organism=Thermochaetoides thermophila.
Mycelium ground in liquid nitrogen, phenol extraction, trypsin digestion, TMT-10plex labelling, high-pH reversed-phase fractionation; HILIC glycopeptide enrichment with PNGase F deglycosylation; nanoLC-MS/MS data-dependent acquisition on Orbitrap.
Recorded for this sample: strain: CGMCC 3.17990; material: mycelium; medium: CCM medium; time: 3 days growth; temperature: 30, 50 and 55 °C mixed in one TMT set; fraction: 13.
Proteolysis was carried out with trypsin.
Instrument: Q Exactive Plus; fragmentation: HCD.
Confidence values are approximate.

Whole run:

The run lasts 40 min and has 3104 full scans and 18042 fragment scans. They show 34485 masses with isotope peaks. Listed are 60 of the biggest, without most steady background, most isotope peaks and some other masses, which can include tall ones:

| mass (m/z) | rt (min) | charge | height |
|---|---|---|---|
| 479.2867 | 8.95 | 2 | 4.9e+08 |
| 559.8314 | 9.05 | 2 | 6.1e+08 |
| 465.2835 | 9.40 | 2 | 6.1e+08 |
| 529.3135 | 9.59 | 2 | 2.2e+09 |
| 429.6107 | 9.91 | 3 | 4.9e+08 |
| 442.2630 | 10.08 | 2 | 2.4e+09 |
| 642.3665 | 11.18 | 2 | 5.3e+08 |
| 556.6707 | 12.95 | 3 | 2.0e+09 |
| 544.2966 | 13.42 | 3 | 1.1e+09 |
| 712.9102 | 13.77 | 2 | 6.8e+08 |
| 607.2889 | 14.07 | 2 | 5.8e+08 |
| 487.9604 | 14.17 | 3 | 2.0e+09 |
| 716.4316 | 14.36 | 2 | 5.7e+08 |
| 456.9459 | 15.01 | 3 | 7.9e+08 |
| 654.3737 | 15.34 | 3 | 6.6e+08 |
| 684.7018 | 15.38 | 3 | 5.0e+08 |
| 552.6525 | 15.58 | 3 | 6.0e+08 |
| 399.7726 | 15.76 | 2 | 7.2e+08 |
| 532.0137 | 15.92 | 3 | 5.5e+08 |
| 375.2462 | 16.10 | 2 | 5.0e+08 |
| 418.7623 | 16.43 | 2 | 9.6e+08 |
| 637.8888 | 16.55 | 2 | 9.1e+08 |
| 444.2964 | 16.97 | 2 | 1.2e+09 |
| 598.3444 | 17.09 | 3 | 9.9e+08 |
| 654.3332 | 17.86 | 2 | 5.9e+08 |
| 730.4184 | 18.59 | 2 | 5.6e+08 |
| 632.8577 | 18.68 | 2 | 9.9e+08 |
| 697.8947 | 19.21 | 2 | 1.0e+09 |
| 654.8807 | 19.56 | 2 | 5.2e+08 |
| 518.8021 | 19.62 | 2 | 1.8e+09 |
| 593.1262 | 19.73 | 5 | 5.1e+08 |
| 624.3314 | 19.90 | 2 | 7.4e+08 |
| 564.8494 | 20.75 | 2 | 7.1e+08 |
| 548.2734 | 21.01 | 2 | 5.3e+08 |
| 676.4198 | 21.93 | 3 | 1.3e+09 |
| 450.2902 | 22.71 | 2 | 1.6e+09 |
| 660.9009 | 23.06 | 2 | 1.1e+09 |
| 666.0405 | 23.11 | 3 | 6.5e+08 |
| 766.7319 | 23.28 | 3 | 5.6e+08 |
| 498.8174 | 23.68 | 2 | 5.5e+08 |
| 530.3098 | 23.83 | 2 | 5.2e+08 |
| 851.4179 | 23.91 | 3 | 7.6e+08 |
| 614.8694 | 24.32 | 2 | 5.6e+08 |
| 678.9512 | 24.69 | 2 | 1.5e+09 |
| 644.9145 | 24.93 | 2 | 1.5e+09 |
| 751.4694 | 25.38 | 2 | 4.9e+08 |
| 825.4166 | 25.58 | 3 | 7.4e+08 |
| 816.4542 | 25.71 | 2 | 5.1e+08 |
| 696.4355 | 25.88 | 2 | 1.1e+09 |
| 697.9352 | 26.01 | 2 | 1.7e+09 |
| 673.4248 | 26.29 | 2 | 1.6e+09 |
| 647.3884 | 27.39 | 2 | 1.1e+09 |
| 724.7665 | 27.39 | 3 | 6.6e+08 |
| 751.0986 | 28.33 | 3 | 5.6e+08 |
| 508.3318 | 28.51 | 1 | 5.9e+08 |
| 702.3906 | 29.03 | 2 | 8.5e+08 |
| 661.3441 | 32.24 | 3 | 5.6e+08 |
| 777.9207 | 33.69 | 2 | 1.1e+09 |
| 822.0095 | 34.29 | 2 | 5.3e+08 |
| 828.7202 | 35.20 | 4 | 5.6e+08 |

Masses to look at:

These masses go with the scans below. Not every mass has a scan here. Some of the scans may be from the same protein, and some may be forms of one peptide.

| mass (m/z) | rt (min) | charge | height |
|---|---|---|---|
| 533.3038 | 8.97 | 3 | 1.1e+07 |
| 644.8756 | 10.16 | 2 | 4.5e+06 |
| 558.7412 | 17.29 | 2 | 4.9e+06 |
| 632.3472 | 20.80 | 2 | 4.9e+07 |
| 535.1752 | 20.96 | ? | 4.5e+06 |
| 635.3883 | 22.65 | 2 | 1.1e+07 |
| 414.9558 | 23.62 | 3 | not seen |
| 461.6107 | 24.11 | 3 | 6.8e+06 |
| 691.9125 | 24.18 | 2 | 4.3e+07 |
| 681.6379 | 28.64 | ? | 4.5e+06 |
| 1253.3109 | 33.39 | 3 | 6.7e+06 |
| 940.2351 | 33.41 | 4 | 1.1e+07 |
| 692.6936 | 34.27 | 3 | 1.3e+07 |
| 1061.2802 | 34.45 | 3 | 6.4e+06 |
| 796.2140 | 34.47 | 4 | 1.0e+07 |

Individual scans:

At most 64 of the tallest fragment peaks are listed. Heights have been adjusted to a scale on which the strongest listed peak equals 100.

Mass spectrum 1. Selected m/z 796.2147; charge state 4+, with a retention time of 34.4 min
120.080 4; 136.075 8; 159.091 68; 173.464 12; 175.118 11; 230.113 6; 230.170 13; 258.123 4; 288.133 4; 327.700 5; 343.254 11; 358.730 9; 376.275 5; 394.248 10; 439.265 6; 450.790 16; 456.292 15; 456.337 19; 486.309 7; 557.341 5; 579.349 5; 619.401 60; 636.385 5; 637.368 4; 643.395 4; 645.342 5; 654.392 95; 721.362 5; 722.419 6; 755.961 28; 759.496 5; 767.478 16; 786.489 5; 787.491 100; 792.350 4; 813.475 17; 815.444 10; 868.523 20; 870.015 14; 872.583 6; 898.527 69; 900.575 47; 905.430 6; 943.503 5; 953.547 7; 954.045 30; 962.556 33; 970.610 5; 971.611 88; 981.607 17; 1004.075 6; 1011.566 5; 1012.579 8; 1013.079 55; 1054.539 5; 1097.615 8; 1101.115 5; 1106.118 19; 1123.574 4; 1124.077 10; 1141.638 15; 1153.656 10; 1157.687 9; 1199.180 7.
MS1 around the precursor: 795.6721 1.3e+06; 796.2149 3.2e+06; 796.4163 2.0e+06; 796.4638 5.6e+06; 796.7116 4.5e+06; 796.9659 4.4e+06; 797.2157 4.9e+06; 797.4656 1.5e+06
Putative peptide: [TMT6plex]-IIYPALAWTQGLDK[TMT6plex]GDLTLPTPALR (99%)
From: arginine--tRNA ligase (CTHT_0039930, G0S8Q1, Chaetomium thermophilum)
Fragment matches:
m/z 136.075: Y immonium
m/z 159.091: W immonium
m/z 175.118: y1
m/z 230.113: TQ internal
m/z 230.170: intact tag
m/z 258.123: AW internal
m/z 288.133: WT internal
m/z 327.700: y6++
m/z 343.254: b1
m/z 439.265: y4-NH3
m/z 456.292: y4
m/z 456.337: b2
m/z 557.341: y5
m/z 619.401: b3
m/z 636.385: y6-H2O
m/z 637.368: y6-NH3
m/z 643.395: GLDK[TMT6plex] internal
m/z 645.342: DK[TMT6plex]GD internal
m/z 654.392: y6
m/z 755.961: y12++
m/z 759.496: a5
m/z 767.478: y7
m/z 787.491: b5
m/z 813.475: y13++
m/z 868.523: y8
m/z 870.015: y14++
m/z 872.583: a6
m/z 898.527: y15++
m/z 900.575: b6
m/z 953.547: y16-H2O++
m/z 954.045: y16-NH3++
m/z 962.556: y16++
m/z 971.611: b7
m/z 981.607: y9
m/z 1004.075: y17-H2O++
m/z 1013.079: y17++
m/z 1097.615: y18-NH3++
m/z 1101.115: b16++
m/z 1106.118: y18++
m/z 1141.638: y19++
m/z 1153.656: y11
m/z 1157.687: b8
m/z 1199.180: b18-H2O++

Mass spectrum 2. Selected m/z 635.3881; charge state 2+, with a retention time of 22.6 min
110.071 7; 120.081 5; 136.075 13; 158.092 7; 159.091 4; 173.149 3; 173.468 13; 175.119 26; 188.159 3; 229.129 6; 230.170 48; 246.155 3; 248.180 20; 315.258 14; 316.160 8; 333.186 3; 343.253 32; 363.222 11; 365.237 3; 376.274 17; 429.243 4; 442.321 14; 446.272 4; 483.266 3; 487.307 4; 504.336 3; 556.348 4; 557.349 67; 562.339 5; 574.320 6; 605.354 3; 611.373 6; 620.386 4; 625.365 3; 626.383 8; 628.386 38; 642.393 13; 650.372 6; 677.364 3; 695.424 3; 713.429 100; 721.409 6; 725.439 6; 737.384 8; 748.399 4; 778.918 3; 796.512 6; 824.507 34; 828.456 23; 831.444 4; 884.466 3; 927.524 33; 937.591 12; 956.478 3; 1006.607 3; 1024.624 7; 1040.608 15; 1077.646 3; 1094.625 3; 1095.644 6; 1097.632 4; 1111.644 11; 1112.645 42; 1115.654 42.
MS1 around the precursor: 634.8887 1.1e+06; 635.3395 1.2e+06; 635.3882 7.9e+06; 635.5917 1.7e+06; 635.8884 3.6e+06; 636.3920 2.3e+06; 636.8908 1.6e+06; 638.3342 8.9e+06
Putative peptide: [TMT6plex]-LVDAPVLSAR (99%)
From: Pro-apoptotic serine protease NMA111 (CTHT_0039280, G0S3Y1, Chaetomium thermophilum)
Fragment matches:
m/z 158.092: y1-NH3
m/z 175.119: y1
m/z 229.129: y2-NH3
m/z 230.170: intact tag
m/z 246.155: y2
m/z 315.258: a1
m/z 316.160: y3-NH3
m/z 333.186: y3
m/z 343.253: b1
m/z 429.243: y4-NH3
m/z 442.321: b2
m/z 446.272: y4
m/z 557.349: b3
m/z 625.365: y6-NH3
m/z 626.383: prec-H2O++
m/z 628.386: b4
m/z 642.393: y6
m/z 695.424: y7-H2O
m/z 713.429: y7
m/z 725.439: b5
m/z 796.512: a6
m/z 824.507: b6
m/z 828.456: y8
m/z 927.524: y9
m/z 937.591: b7
m/z 1006.607: b8-H2O
m/z 1024.624: b8
m/z 1077.646: b9-H2O

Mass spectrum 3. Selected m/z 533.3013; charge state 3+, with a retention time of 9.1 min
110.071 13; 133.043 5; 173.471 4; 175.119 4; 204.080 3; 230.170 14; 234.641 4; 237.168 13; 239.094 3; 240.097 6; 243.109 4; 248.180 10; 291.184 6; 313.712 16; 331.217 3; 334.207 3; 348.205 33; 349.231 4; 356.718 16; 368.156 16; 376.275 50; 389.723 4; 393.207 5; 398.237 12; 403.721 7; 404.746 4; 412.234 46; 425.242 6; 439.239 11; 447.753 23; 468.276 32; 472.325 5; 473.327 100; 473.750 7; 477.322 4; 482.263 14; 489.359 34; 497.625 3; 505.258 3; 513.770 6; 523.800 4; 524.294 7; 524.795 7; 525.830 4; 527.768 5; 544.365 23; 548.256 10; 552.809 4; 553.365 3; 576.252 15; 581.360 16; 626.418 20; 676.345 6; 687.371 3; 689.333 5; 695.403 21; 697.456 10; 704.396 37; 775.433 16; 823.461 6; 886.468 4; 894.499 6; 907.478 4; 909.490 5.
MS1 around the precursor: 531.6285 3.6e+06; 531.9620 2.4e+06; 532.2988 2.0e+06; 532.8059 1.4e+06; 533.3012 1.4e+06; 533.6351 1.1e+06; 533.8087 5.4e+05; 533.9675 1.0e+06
Putative peptide: [TMT6plex]-THLNQAC[Carbamidomethyl]APK[TMT6plex] (99%)
From: BTB/POZ domain-containing protein (CTHT_0014260, G0S1N7, Chaetomium thermophilum)
Fragment matches:
m/z 110.071: H immonium
m/z 133.043: C(cam) immonium
m/z 230.170: intact tag
m/z 234.641: b2++
m/z 237.168: y2++
m/z 243.109: NQ internal
m/z 291.184: b3++
m/z 331.217: b1
m/z 348.205: b4++
m/z 376.275: y1
m/z 403.721: b5-NH3++
m/z 412.234: b5++
m/z 439.239: b6-NH3++
m/z 447.753: b6++
m/z 468.276: b2
m/z 473.327: y2
m/z 527.768: b7++
m/z 544.365: y3
m/z 553.365: a3
m/z 581.360: b3
m/z 687.371: y4-NH3
m/z 695.403: b4
m/z 704.396: y4
m/z 775.433: y5
m/z 823.461: b5
m/z 886.468: y6-NH3
m/z 894.499: b6

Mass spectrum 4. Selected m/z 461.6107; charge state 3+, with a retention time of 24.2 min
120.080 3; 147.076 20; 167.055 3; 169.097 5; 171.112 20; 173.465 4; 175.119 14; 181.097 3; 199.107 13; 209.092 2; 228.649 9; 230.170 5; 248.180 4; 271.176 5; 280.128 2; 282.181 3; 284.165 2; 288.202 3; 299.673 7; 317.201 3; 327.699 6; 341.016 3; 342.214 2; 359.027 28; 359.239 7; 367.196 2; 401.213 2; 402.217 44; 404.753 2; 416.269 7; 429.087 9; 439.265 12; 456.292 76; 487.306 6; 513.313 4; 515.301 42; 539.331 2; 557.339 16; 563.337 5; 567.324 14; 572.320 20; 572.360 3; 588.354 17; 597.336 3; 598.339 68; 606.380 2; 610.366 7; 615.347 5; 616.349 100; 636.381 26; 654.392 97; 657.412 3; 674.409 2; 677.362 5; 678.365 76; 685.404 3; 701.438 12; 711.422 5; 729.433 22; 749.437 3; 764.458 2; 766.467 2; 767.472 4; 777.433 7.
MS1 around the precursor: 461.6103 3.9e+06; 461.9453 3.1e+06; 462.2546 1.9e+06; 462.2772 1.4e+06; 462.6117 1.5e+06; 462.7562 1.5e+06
Against scan 1, this peptide measures about 1799.02 Da lighter. The peaks in common include that scan's y1, y4, y5, y6, y6++ and y7.
Putative peptide: [TMT6plex]-GDLTLPTPALR (99%)
From: arginine--tRNA ligase (CTHT_0039930, G0S8Q1, Chaetomium thermophilum)
Fragment matches:
m/z 169.097: PA internal
m/z 171.112: PT-CO internal
m/z 175.119: y1
m/z 181.097: PT-H2O internal
m/z 199.107: PT internal
m/z 228.649: y4++
m/z 230.170: intact tag
m/z 271.176: y2-NH3
m/z 282.181: PAL internal
m/z 288.202: y2
m/z 327.699: y6++
m/z 342.214: y3-NH3
m/z 359.239: y3
m/z 367.196: PTPA internal
m/z 402.217: b2
m/z 439.265: y4-NH3
m/z 456.292: y4
m/z 487.306: a3
m/z 515.301: b3
m/z 539.331: y5-H2O
m/z 557.339: y5
m/z 588.354: a4
m/z 598.339: b4-H2O
m/z 616.349: b4
m/z 636.381: y6-H2O
m/z 654.392: y6
m/z 701.438: a5
m/z 711.422: b5-H2O
m/z 729.433: b5
m/z 767.472: y7

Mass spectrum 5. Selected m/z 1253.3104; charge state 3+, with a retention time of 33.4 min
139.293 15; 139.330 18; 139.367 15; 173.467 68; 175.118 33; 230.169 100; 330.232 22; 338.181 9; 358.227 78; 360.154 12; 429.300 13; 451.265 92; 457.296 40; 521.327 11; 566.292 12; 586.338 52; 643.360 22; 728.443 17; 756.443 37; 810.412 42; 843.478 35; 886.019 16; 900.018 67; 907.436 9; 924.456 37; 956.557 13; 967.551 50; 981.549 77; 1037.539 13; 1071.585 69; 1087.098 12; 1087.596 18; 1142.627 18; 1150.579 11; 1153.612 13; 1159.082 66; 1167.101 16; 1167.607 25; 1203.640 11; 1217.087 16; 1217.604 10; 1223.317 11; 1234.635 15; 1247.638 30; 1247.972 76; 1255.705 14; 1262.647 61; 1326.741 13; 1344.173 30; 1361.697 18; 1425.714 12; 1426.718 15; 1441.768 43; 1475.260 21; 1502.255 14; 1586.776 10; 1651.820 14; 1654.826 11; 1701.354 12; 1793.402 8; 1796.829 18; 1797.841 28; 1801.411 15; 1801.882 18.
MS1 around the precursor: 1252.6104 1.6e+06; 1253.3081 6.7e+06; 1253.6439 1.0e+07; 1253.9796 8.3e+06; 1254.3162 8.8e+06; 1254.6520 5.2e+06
Putative peptide: [TMT6plex]-QVEGLSLDALADK[TMT6plex]YPNC[Carbamidomethyl]YPQINPFDLYR (99%)
From: arginine--tRNA ligase (CTHT_0039930, G0S8Q1, Chaetomium thermophilum)
Fragment matches:
m/z 175.118: y1
m/z 230.169: intact tag
m/z 330.232: a1
m/z 338.181: y2
m/z 358.227: b1
m/z 360.154: PFD internal
m/z 429.300: a2
m/z 451.265: y3
m/z 457.296: b2
m/z 521.327: K[TMT6plex]Y internal
m/z 566.292: y4
m/z 586.338: b3
m/z 643.360: b4
m/z 728.443: a5
m/z 756.443: b5
m/z 810.412: y6
m/z 843.478: b6
m/z 900.018: b13++
m/z 907.436: y7-NH3
m/z 924.456: y7
m/z 956.557: b7
m/z 981.549: b14++
m/z 1037.539: y8
m/z 1071.585: b8
m/z 1087.098: b16++
m/z 1087.596: b16++ 13C
m/z 1142.627: b9
m/z 1150.579: y16-NH3++
m/z 1159.082: y16++
m/z 1167.101: b17++
m/z 1167.607: b17++ 13C
m/z 1247.638: prec-NH3+++
m/z 1247.972: prec-NH3+++ 13C
m/z 1255.705: b10
m/z 1262.647: y10
m/z 1326.741: b11
m/z 1344.173: y20++
m/z 1425.714: y11
m/z 1426.718: y11 13C
m/z 1441.768: b12
m/z 1796.829: y14
m/z 1797.841: y14 13C

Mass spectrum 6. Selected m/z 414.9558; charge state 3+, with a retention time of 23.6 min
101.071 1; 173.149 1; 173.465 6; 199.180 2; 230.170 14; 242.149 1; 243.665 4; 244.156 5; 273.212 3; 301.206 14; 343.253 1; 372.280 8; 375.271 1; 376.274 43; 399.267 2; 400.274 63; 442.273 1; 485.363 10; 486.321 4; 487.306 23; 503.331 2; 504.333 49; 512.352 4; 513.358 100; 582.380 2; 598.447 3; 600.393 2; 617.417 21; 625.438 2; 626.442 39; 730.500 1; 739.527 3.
Putative peptide: [TMT6plex]-AVIILQK[TMT6plex] (98%)
From: Terpene cyclase/mutase family member (CTHT_0027770, G0S783, Chaetomium thermophilum)
Fragment matches:
m/z 101.071: Q immonium
m/z 230.170: intact tag
m/z 242.149: LQ internal
m/z 244.156: y2-NH3++
m/z 273.212: a1
m/z 301.206: b1
m/z 372.280: a2
m/z 376.274: y1
m/z 400.274: b2
m/z 485.363: a3
m/z 486.321: y2-H2O
m/z 487.306: y2-NH3
m/z 504.333: y2
m/z 513.358: b3
m/z 598.447: a4
m/z 600.393: y3-NH3
m/z 617.417: y3
m/z 626.442: b4
m/z 730.500: y4
m/z 739.527: b5

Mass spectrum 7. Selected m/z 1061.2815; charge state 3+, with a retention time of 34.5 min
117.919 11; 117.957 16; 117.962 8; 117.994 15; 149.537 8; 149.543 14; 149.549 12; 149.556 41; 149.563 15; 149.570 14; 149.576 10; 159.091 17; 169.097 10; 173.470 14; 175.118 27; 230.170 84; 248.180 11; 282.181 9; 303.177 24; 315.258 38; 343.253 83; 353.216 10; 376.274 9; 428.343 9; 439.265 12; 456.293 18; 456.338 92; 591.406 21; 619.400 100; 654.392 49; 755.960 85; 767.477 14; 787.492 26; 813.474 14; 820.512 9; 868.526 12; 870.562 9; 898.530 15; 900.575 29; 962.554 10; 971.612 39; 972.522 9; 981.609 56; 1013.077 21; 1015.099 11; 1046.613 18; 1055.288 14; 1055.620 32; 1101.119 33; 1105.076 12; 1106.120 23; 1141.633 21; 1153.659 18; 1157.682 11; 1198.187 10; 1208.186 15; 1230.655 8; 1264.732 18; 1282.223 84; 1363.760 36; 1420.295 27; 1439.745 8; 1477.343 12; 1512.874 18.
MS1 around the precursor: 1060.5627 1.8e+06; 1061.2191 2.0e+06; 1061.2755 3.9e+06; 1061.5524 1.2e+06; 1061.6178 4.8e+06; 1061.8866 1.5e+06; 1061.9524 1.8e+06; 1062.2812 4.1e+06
Same neutral mass as scan 1, at another charge and at about the same time. The peaks in common include scan 1's y11, y12++, y13++, y15++, y16++, y17++, y18++ and y19++.
Putative peptide: [TMT6plex]-IIYPALAWTQGLDK[TMT6plex]GDLTLPTPALR (99%)
From: arginine--tRNA ligase (CTHT_0039930, G0S8Q1, Chaetomium thermophilum)
Fragment matches:
m/z 159.091: W immonium
m/z 169.097: PA internal
m/z 175.118: y1
m/z 230.170: intact tag
m/z 282.181: PAL internal
m/z 315.258: a1
m/z 343.253: b1
m/z 353.216: PALA internal
m/z 428.343: a2
m/z 439.265: y4-NH3
m/z 456.293: y4
m/z 456.338: b2
m/z 591.406: a3
m/z 619.400: b3
m/z 654.392: y6
m/z 755.960: y12++
m/z 767.477: y7
m/z 787.492: b5
m/z 813.474: y13++
m/z 868.526: y8
m/z 898.530: y15++
m/z 900.575: b6
m/z 962.554: y16++
m/z 971.612: b7
m/z 981.609: y9
m/z 1013.077: y17++
m/z 1015.099: b14++
m/z 1055.288: prec-H2O+++
m/z 1055.620: prec-NH3+++
m/z 1101.119: b16++
m/z 1106.120: y18++
m/z 1141.633: y19++
m/z 1153.659: y11
m/z 1157.682: b8
m/z 1198.187: y20++
m/z 1208.186: b18++
m/z 1264.732: b19++
m/z 1282.223: y22++
m/z 1420.295: y24++

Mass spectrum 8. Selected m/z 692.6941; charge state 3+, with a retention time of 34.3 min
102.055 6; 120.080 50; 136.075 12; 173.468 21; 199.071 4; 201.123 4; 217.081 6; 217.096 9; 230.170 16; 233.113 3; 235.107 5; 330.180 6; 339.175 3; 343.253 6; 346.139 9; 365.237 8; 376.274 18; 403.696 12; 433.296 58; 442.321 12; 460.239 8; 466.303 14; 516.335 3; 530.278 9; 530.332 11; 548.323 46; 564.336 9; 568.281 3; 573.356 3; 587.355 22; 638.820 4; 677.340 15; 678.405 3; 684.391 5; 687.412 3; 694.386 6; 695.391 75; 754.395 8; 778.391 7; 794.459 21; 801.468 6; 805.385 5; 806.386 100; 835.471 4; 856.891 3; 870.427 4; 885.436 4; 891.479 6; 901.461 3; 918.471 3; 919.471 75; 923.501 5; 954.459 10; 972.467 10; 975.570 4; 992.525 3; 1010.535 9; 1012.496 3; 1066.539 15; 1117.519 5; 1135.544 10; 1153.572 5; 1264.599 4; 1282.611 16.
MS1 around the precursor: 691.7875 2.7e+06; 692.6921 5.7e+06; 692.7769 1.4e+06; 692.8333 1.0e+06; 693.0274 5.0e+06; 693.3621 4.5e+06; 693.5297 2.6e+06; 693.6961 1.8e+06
Putative peptide: [TMT6plex]-EGNFEIFSEVFDGK[TMT6plex] (99%)
From: Microbial-type PARG catalytic domain-containing protein (CTHT_0039700, G0S4C6, Chaetomium thermophilum)
Fragment matches:
m/z 102.055: E immonium
m/z 120.080: F immonium
m/z 199.071: SE-H2O internal
m/z 217.081: SE internal
m/z 217.096: FS-H2O internal
m/z 230.170: intact tag
m/z 235.107: FS internal
m/z 376.274: y1
m/z 433.296: y2
m/z 530.278: b3
m/z 548.323: y3
m/z 677.340: b4
m/z 695.391: y4
m/z 778.391: a5
m/z 794.459: y5
m/z 806.386: b5
m/z 891.479: a6
m/z 901.461: b6-H2O
m/z 919.471: b6
m/z 923.501: y6
m/z 992.525: y7-H2O
m/z 1010.535: y7
m/z 1066.539: b7
m/z 1153.572: b8
m/z 1264.599: b9-H2O
m/z 1282.611: b9

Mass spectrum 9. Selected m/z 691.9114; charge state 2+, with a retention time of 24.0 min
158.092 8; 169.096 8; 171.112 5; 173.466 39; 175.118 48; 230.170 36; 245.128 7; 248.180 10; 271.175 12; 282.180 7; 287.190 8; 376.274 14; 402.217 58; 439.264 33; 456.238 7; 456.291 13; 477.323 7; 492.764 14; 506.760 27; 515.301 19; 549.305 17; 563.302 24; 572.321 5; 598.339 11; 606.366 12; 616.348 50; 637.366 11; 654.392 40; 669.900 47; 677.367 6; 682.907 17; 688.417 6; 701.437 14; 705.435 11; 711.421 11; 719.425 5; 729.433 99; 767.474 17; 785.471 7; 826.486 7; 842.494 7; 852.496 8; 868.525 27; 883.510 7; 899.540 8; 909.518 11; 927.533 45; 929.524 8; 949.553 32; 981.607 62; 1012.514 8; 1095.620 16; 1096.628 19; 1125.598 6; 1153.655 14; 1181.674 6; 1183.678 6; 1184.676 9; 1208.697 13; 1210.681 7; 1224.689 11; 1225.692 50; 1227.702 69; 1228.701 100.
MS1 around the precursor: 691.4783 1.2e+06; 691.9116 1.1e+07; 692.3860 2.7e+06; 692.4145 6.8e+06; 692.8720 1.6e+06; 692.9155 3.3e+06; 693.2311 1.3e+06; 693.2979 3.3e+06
The same neutral mass as scan 4, in a different charge state and at about the same time. The peaks in common include that scan's b2, b3, b4, b5, y1, y4, y6 and y7.
Putative peptide: [TMT6plex]-GDLTLPTPALR (99%)
From: arginine--tRNA ligase (CTHT_0039930, G0S8Q1, Chaetomium thermophilum)
Fragment matches:
m/z 158.092: y1-NH3
m/z 169.096: PA internal
m/z 175.118: y1
m/z 230.170: intact tag
m/z 271.175: y2-NH3
m/z 282.180: PAL internal
m/z 287.190: b1
m/z 402.217: b2
m/z 439.264: y4-NH3
m/z 456.291: y4
m/z 515.301: b3
m/z 598.339: b4-H2O
m/z 616.348: b4
m/z 637.366: y6-NH3
m/z 654.392: y6
m/z 682.907: prec-H2O++
m/z 701.437: a5
m/z 711.421: b5-H2O
m/z 729.433: b5
m/z 767.474: y7
m/z 826.486: b6
m/z 868.525: y8
m/z 899.540: a7
m/z 909.518: b7-H2O
m/z 927.533: b7
m/z 981.607: y9
m/z 1095.620: b9
m/z 1096.628: y10
m/z 1208.697: b10

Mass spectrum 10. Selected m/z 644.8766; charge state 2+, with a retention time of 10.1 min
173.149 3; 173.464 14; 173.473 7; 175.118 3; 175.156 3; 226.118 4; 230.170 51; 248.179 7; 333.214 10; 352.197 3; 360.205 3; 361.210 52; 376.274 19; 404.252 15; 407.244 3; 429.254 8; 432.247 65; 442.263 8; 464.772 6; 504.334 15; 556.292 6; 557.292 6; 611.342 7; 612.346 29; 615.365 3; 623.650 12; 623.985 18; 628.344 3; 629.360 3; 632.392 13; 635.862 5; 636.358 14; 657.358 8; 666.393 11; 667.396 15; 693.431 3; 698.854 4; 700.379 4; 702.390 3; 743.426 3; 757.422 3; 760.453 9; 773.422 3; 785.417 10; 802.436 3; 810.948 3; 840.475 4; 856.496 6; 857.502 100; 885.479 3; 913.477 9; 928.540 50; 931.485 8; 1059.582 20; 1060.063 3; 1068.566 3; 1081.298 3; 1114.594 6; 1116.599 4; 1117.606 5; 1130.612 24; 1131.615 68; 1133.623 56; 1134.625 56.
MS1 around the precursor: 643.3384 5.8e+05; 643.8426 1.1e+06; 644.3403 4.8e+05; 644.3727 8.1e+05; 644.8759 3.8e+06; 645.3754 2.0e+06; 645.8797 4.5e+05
Putative peptide: [TMT6plex]-MAPQQQK[TMT6plex] (99%)
From: Mitochondrial inner membrane protein oxa1-like protein (CTHT_0069130, G0SH89, Chaetomium thermophilum)
Fragment matches:
m/z 226.118: PQ internal
m/z 230.170: intact tag
m/z 333.214: a1
m/z 361.210: b1
m/z 376.274: y1
m/z 404.252: a2
m/z 429.254: y5++
m/z 432.247: b2
m/z 464.772: y6++
m/z 504.334: y2
m/z 615.365: y3-NH3
m/z 629.360: a4
m/z 632.392: y3
m/z 636.358: prec-NH3++
m/z 657.358: b4
m/z 743.426: y4-NH3
m/z 757.422: a5
m/z 760.453: y4
m/z 785.417: b5
m/z 840.475: y5-NH3
m/z 857.502: y5
m/z 885.479: a6
m/z 913.477: b6
m/z 928.540: y6

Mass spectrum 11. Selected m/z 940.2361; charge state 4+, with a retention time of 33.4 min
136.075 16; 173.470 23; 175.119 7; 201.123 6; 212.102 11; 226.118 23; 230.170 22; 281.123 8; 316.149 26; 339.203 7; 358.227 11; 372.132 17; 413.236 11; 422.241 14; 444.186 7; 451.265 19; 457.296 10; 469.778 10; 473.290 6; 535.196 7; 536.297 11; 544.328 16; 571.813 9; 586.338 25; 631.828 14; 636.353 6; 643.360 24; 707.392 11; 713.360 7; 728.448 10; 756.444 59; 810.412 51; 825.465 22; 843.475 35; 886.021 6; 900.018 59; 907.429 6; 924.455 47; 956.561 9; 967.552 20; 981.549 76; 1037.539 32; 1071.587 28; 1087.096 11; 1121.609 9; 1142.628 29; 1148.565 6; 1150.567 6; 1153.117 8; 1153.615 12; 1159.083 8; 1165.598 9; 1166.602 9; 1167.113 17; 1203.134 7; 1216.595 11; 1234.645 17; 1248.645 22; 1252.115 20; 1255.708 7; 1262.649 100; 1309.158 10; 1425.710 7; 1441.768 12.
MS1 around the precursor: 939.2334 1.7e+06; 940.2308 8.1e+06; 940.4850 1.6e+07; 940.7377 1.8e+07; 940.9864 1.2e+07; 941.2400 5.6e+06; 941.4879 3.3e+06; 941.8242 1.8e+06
The same neutral mass as scan 5, at another charge and at about the same time. The peaks in common include scan 5's y1, y3, y6, y7, y8, y10, y11 and y16++.
Putative peptide: [TMT6plex]-QVEGLSLDALADK[TMT6plex]YPNC[Carbamidomethyl]YPQINPFDLYR (99%)
From: arginine--tRNA ligase (CTHT_0039930, G0S8Q1, Chaetomium thermophilum)
Fragment matches:
m/z 136.075: Y immonium
m/z 175.119: y1
m/z 201.123: LS internal
m/z 212.102: PN internal
m/z 226.118: PQ internal
m/z 230.170: intact tag
m/z 316.149: SLD internal
m/z 339.203: PQI internal
m/z 358.227: b1
m/z 372.132: PNC[Carbamidomethyl] internal
m/z 413.236: LDAL internal
m/z 451.265: y3
m/z 457.296: b2
m/z 473.290: DK[TMT6plex] internal
m/z 535.196: YPNC[Carbamidomethyl] internal
m/z 544.328: ADK[TMT6plex] internal
m/z 586.338: b3
m/z 631.828: y10++
m/z 636.353: DK[TMT6plex]Y internal
m/z 643.360: b4
m/z 707.392: ADK[TMT6plex]Y internal
m/z 713.360: y5
m/z 728.448: a5
m/z 756.444: b5
m/z 810.412: y6
m/z 825.465: b6-H2O
m/z 843.475: b6
m/z 900.018: b13++
m/z 907.429: y7-NH3
m/z 924.455: y7
m/z 956.561: b7
m/z 981.549: b14++
m/z 1037.539: y8
m/z 1071.587: b8
m/z 1087.096: b16++
m/z 1142.628: b9
m/z 1148.565: y9-NH3
m/z 1150.567: y16-NH3++
m/z 1159.083: y16++
m/z 1165.598: y9
m/z 1166.602: y9 13C
m/z 1167.113: b17++
m/z 1216.595: y17++
m/z 1248.645: b18++
m/z 1252.115: y18++
m/z 1255.708: b10
m/z 1262.649: y10
m/z 1425.710: y11
m/z 1441.768: b12

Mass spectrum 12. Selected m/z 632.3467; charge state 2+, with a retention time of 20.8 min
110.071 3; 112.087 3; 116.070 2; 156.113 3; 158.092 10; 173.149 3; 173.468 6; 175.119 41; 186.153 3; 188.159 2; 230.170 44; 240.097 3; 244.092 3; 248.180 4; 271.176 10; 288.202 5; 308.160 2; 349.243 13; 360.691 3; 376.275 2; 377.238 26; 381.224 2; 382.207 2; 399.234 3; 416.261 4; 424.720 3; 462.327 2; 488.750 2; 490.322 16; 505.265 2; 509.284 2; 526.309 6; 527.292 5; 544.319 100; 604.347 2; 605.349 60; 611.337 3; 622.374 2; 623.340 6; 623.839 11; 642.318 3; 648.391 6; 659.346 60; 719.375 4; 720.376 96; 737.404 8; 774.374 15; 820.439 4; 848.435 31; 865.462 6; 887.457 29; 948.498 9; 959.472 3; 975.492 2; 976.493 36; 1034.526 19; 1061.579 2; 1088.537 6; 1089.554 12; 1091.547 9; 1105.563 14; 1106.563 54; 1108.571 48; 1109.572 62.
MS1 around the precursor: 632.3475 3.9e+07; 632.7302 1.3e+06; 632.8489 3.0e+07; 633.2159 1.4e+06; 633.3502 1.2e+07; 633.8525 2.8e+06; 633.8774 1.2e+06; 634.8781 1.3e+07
Putative peptide: [TMT6plex]-FLDDQQIR (99%)
From: Terpene cyclase/mutase family member (CTHT_0027770, G0S783, Chaetomium thermophilum)
Fragment matches:
m/z 112.087: R-NH3 immonium
m/z 158.092: y1-NH3
m/z 175.119: y1
m/z 230.170: intact tag
m/z 244.092: DQ internal
m/z 271.176: y2-NH3
m/z 288.202: y2
m/z 349.243: a1
m/z 377.238: b1
m/z 399.234: y3-NH3
m/z 416.261: y3
m/z 462.327: a2
m/z 490.322: b2
m/z 526.309: y4-H2O
m/z 527.292: y4-NH3
m/z 544.319: y4
m/z 605.349: b3
m/z 623.340: prec-H2O++
m/z 623.839: prec-NH3++
m/z 642.318: y5-NH3
m/z 659.346: y5
m/z 720.376: b4
m/z 774.374: y6
m/z 820.439: a5
m/z 848.435: b5
m/z 887.457: y7
m/z 948.498: a6
m/z 959.472: b6-NH3
m/z 976.493: b6

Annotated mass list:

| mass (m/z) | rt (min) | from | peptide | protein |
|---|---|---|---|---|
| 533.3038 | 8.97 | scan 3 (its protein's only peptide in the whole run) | [TMT6plex]-THLNQAC[Carbamidomethyl]APK[TMT6plex] | BTB/POZ domain-containing protein (G0S1N7) (rests on one peptide) |
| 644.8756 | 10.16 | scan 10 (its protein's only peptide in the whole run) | [TMT6plex]-MAPQQQK[TMT6plex] | Mitochondrial inner membrane protein oxa1-like protein (G0SH89) (rests on one peptide) |
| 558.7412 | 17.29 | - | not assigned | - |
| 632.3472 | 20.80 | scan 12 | [TMT6plex]-FLDDQQIR | Terpene cyclase/mutase family member (G0S783) |
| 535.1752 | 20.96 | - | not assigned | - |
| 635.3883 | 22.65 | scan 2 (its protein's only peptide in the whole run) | [TMT6plex]-LVDAPVLSAR | Pro-apoptotic serine protease NMA111 (G0S3Y1) (rests on one peptide) |
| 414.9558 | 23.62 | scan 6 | [TMT6plex]-AVIILQK[TMT6plex] | Terpene cyclase/mutase family member (G0S783) |
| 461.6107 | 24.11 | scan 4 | [TMT6plex]-GDLTLPTPALR | arginine--tRNA ligase (G0S8Q1) |
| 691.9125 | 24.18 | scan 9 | [TMT6plex]-GDLTLPTPALR | arginine--tRNA ligase (G0S8Q1) |
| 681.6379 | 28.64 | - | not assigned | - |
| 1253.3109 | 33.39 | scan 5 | [TMT6plex]-QVEGLSLDALADK[TMT6plex]YPNC[Carbamidomethyl]YPQINPFDLYR | arginine--tRNA ligase (G0S8Q1) |
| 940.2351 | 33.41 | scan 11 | [TMT6plex]-QVEGLSLDALADK[TMT6plex]YPNC[Carbamidomethyl]YPQINPFDLYR | arginine--tRNA ligase (G0S8Q1) |
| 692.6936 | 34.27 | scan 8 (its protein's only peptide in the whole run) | [TMT6plex]-EGNFEIFSEVFDGK[TMT6plex] | Microbial-type PARG catalytic domain-containing protein (G0S4C6) (rests on one peptide) |
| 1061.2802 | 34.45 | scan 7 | [TMT6plex]-IIYPALAWTQGLDK[TMT6plex]GDLTLPTPALR | arginine--tRNA ligase (G0S8Q1) |
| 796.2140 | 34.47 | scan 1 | [TMT6plex]-IIYPALAWTQGLDK[TMT6plex]GDLTLPTPALR | arginine--tRNA ligase (G0S8Q1) |

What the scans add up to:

- Scans 1, 4, 5, 7, 9 and 11: 3 peptides of arginine--tRNA ligase (CTHT_0039930, G0S8Q1, Chaetomium thermophilum). These scans cover residues 13-40 and 57-81 of its 639 residues.
- Scans 6 and 12: 2 peptides of Terpene cyclase/mutase family member (CTHT_0027770, G0S783, Chaetomium thermophilum). These scans cover residues 447-454 and 493-499 of its 758 residues.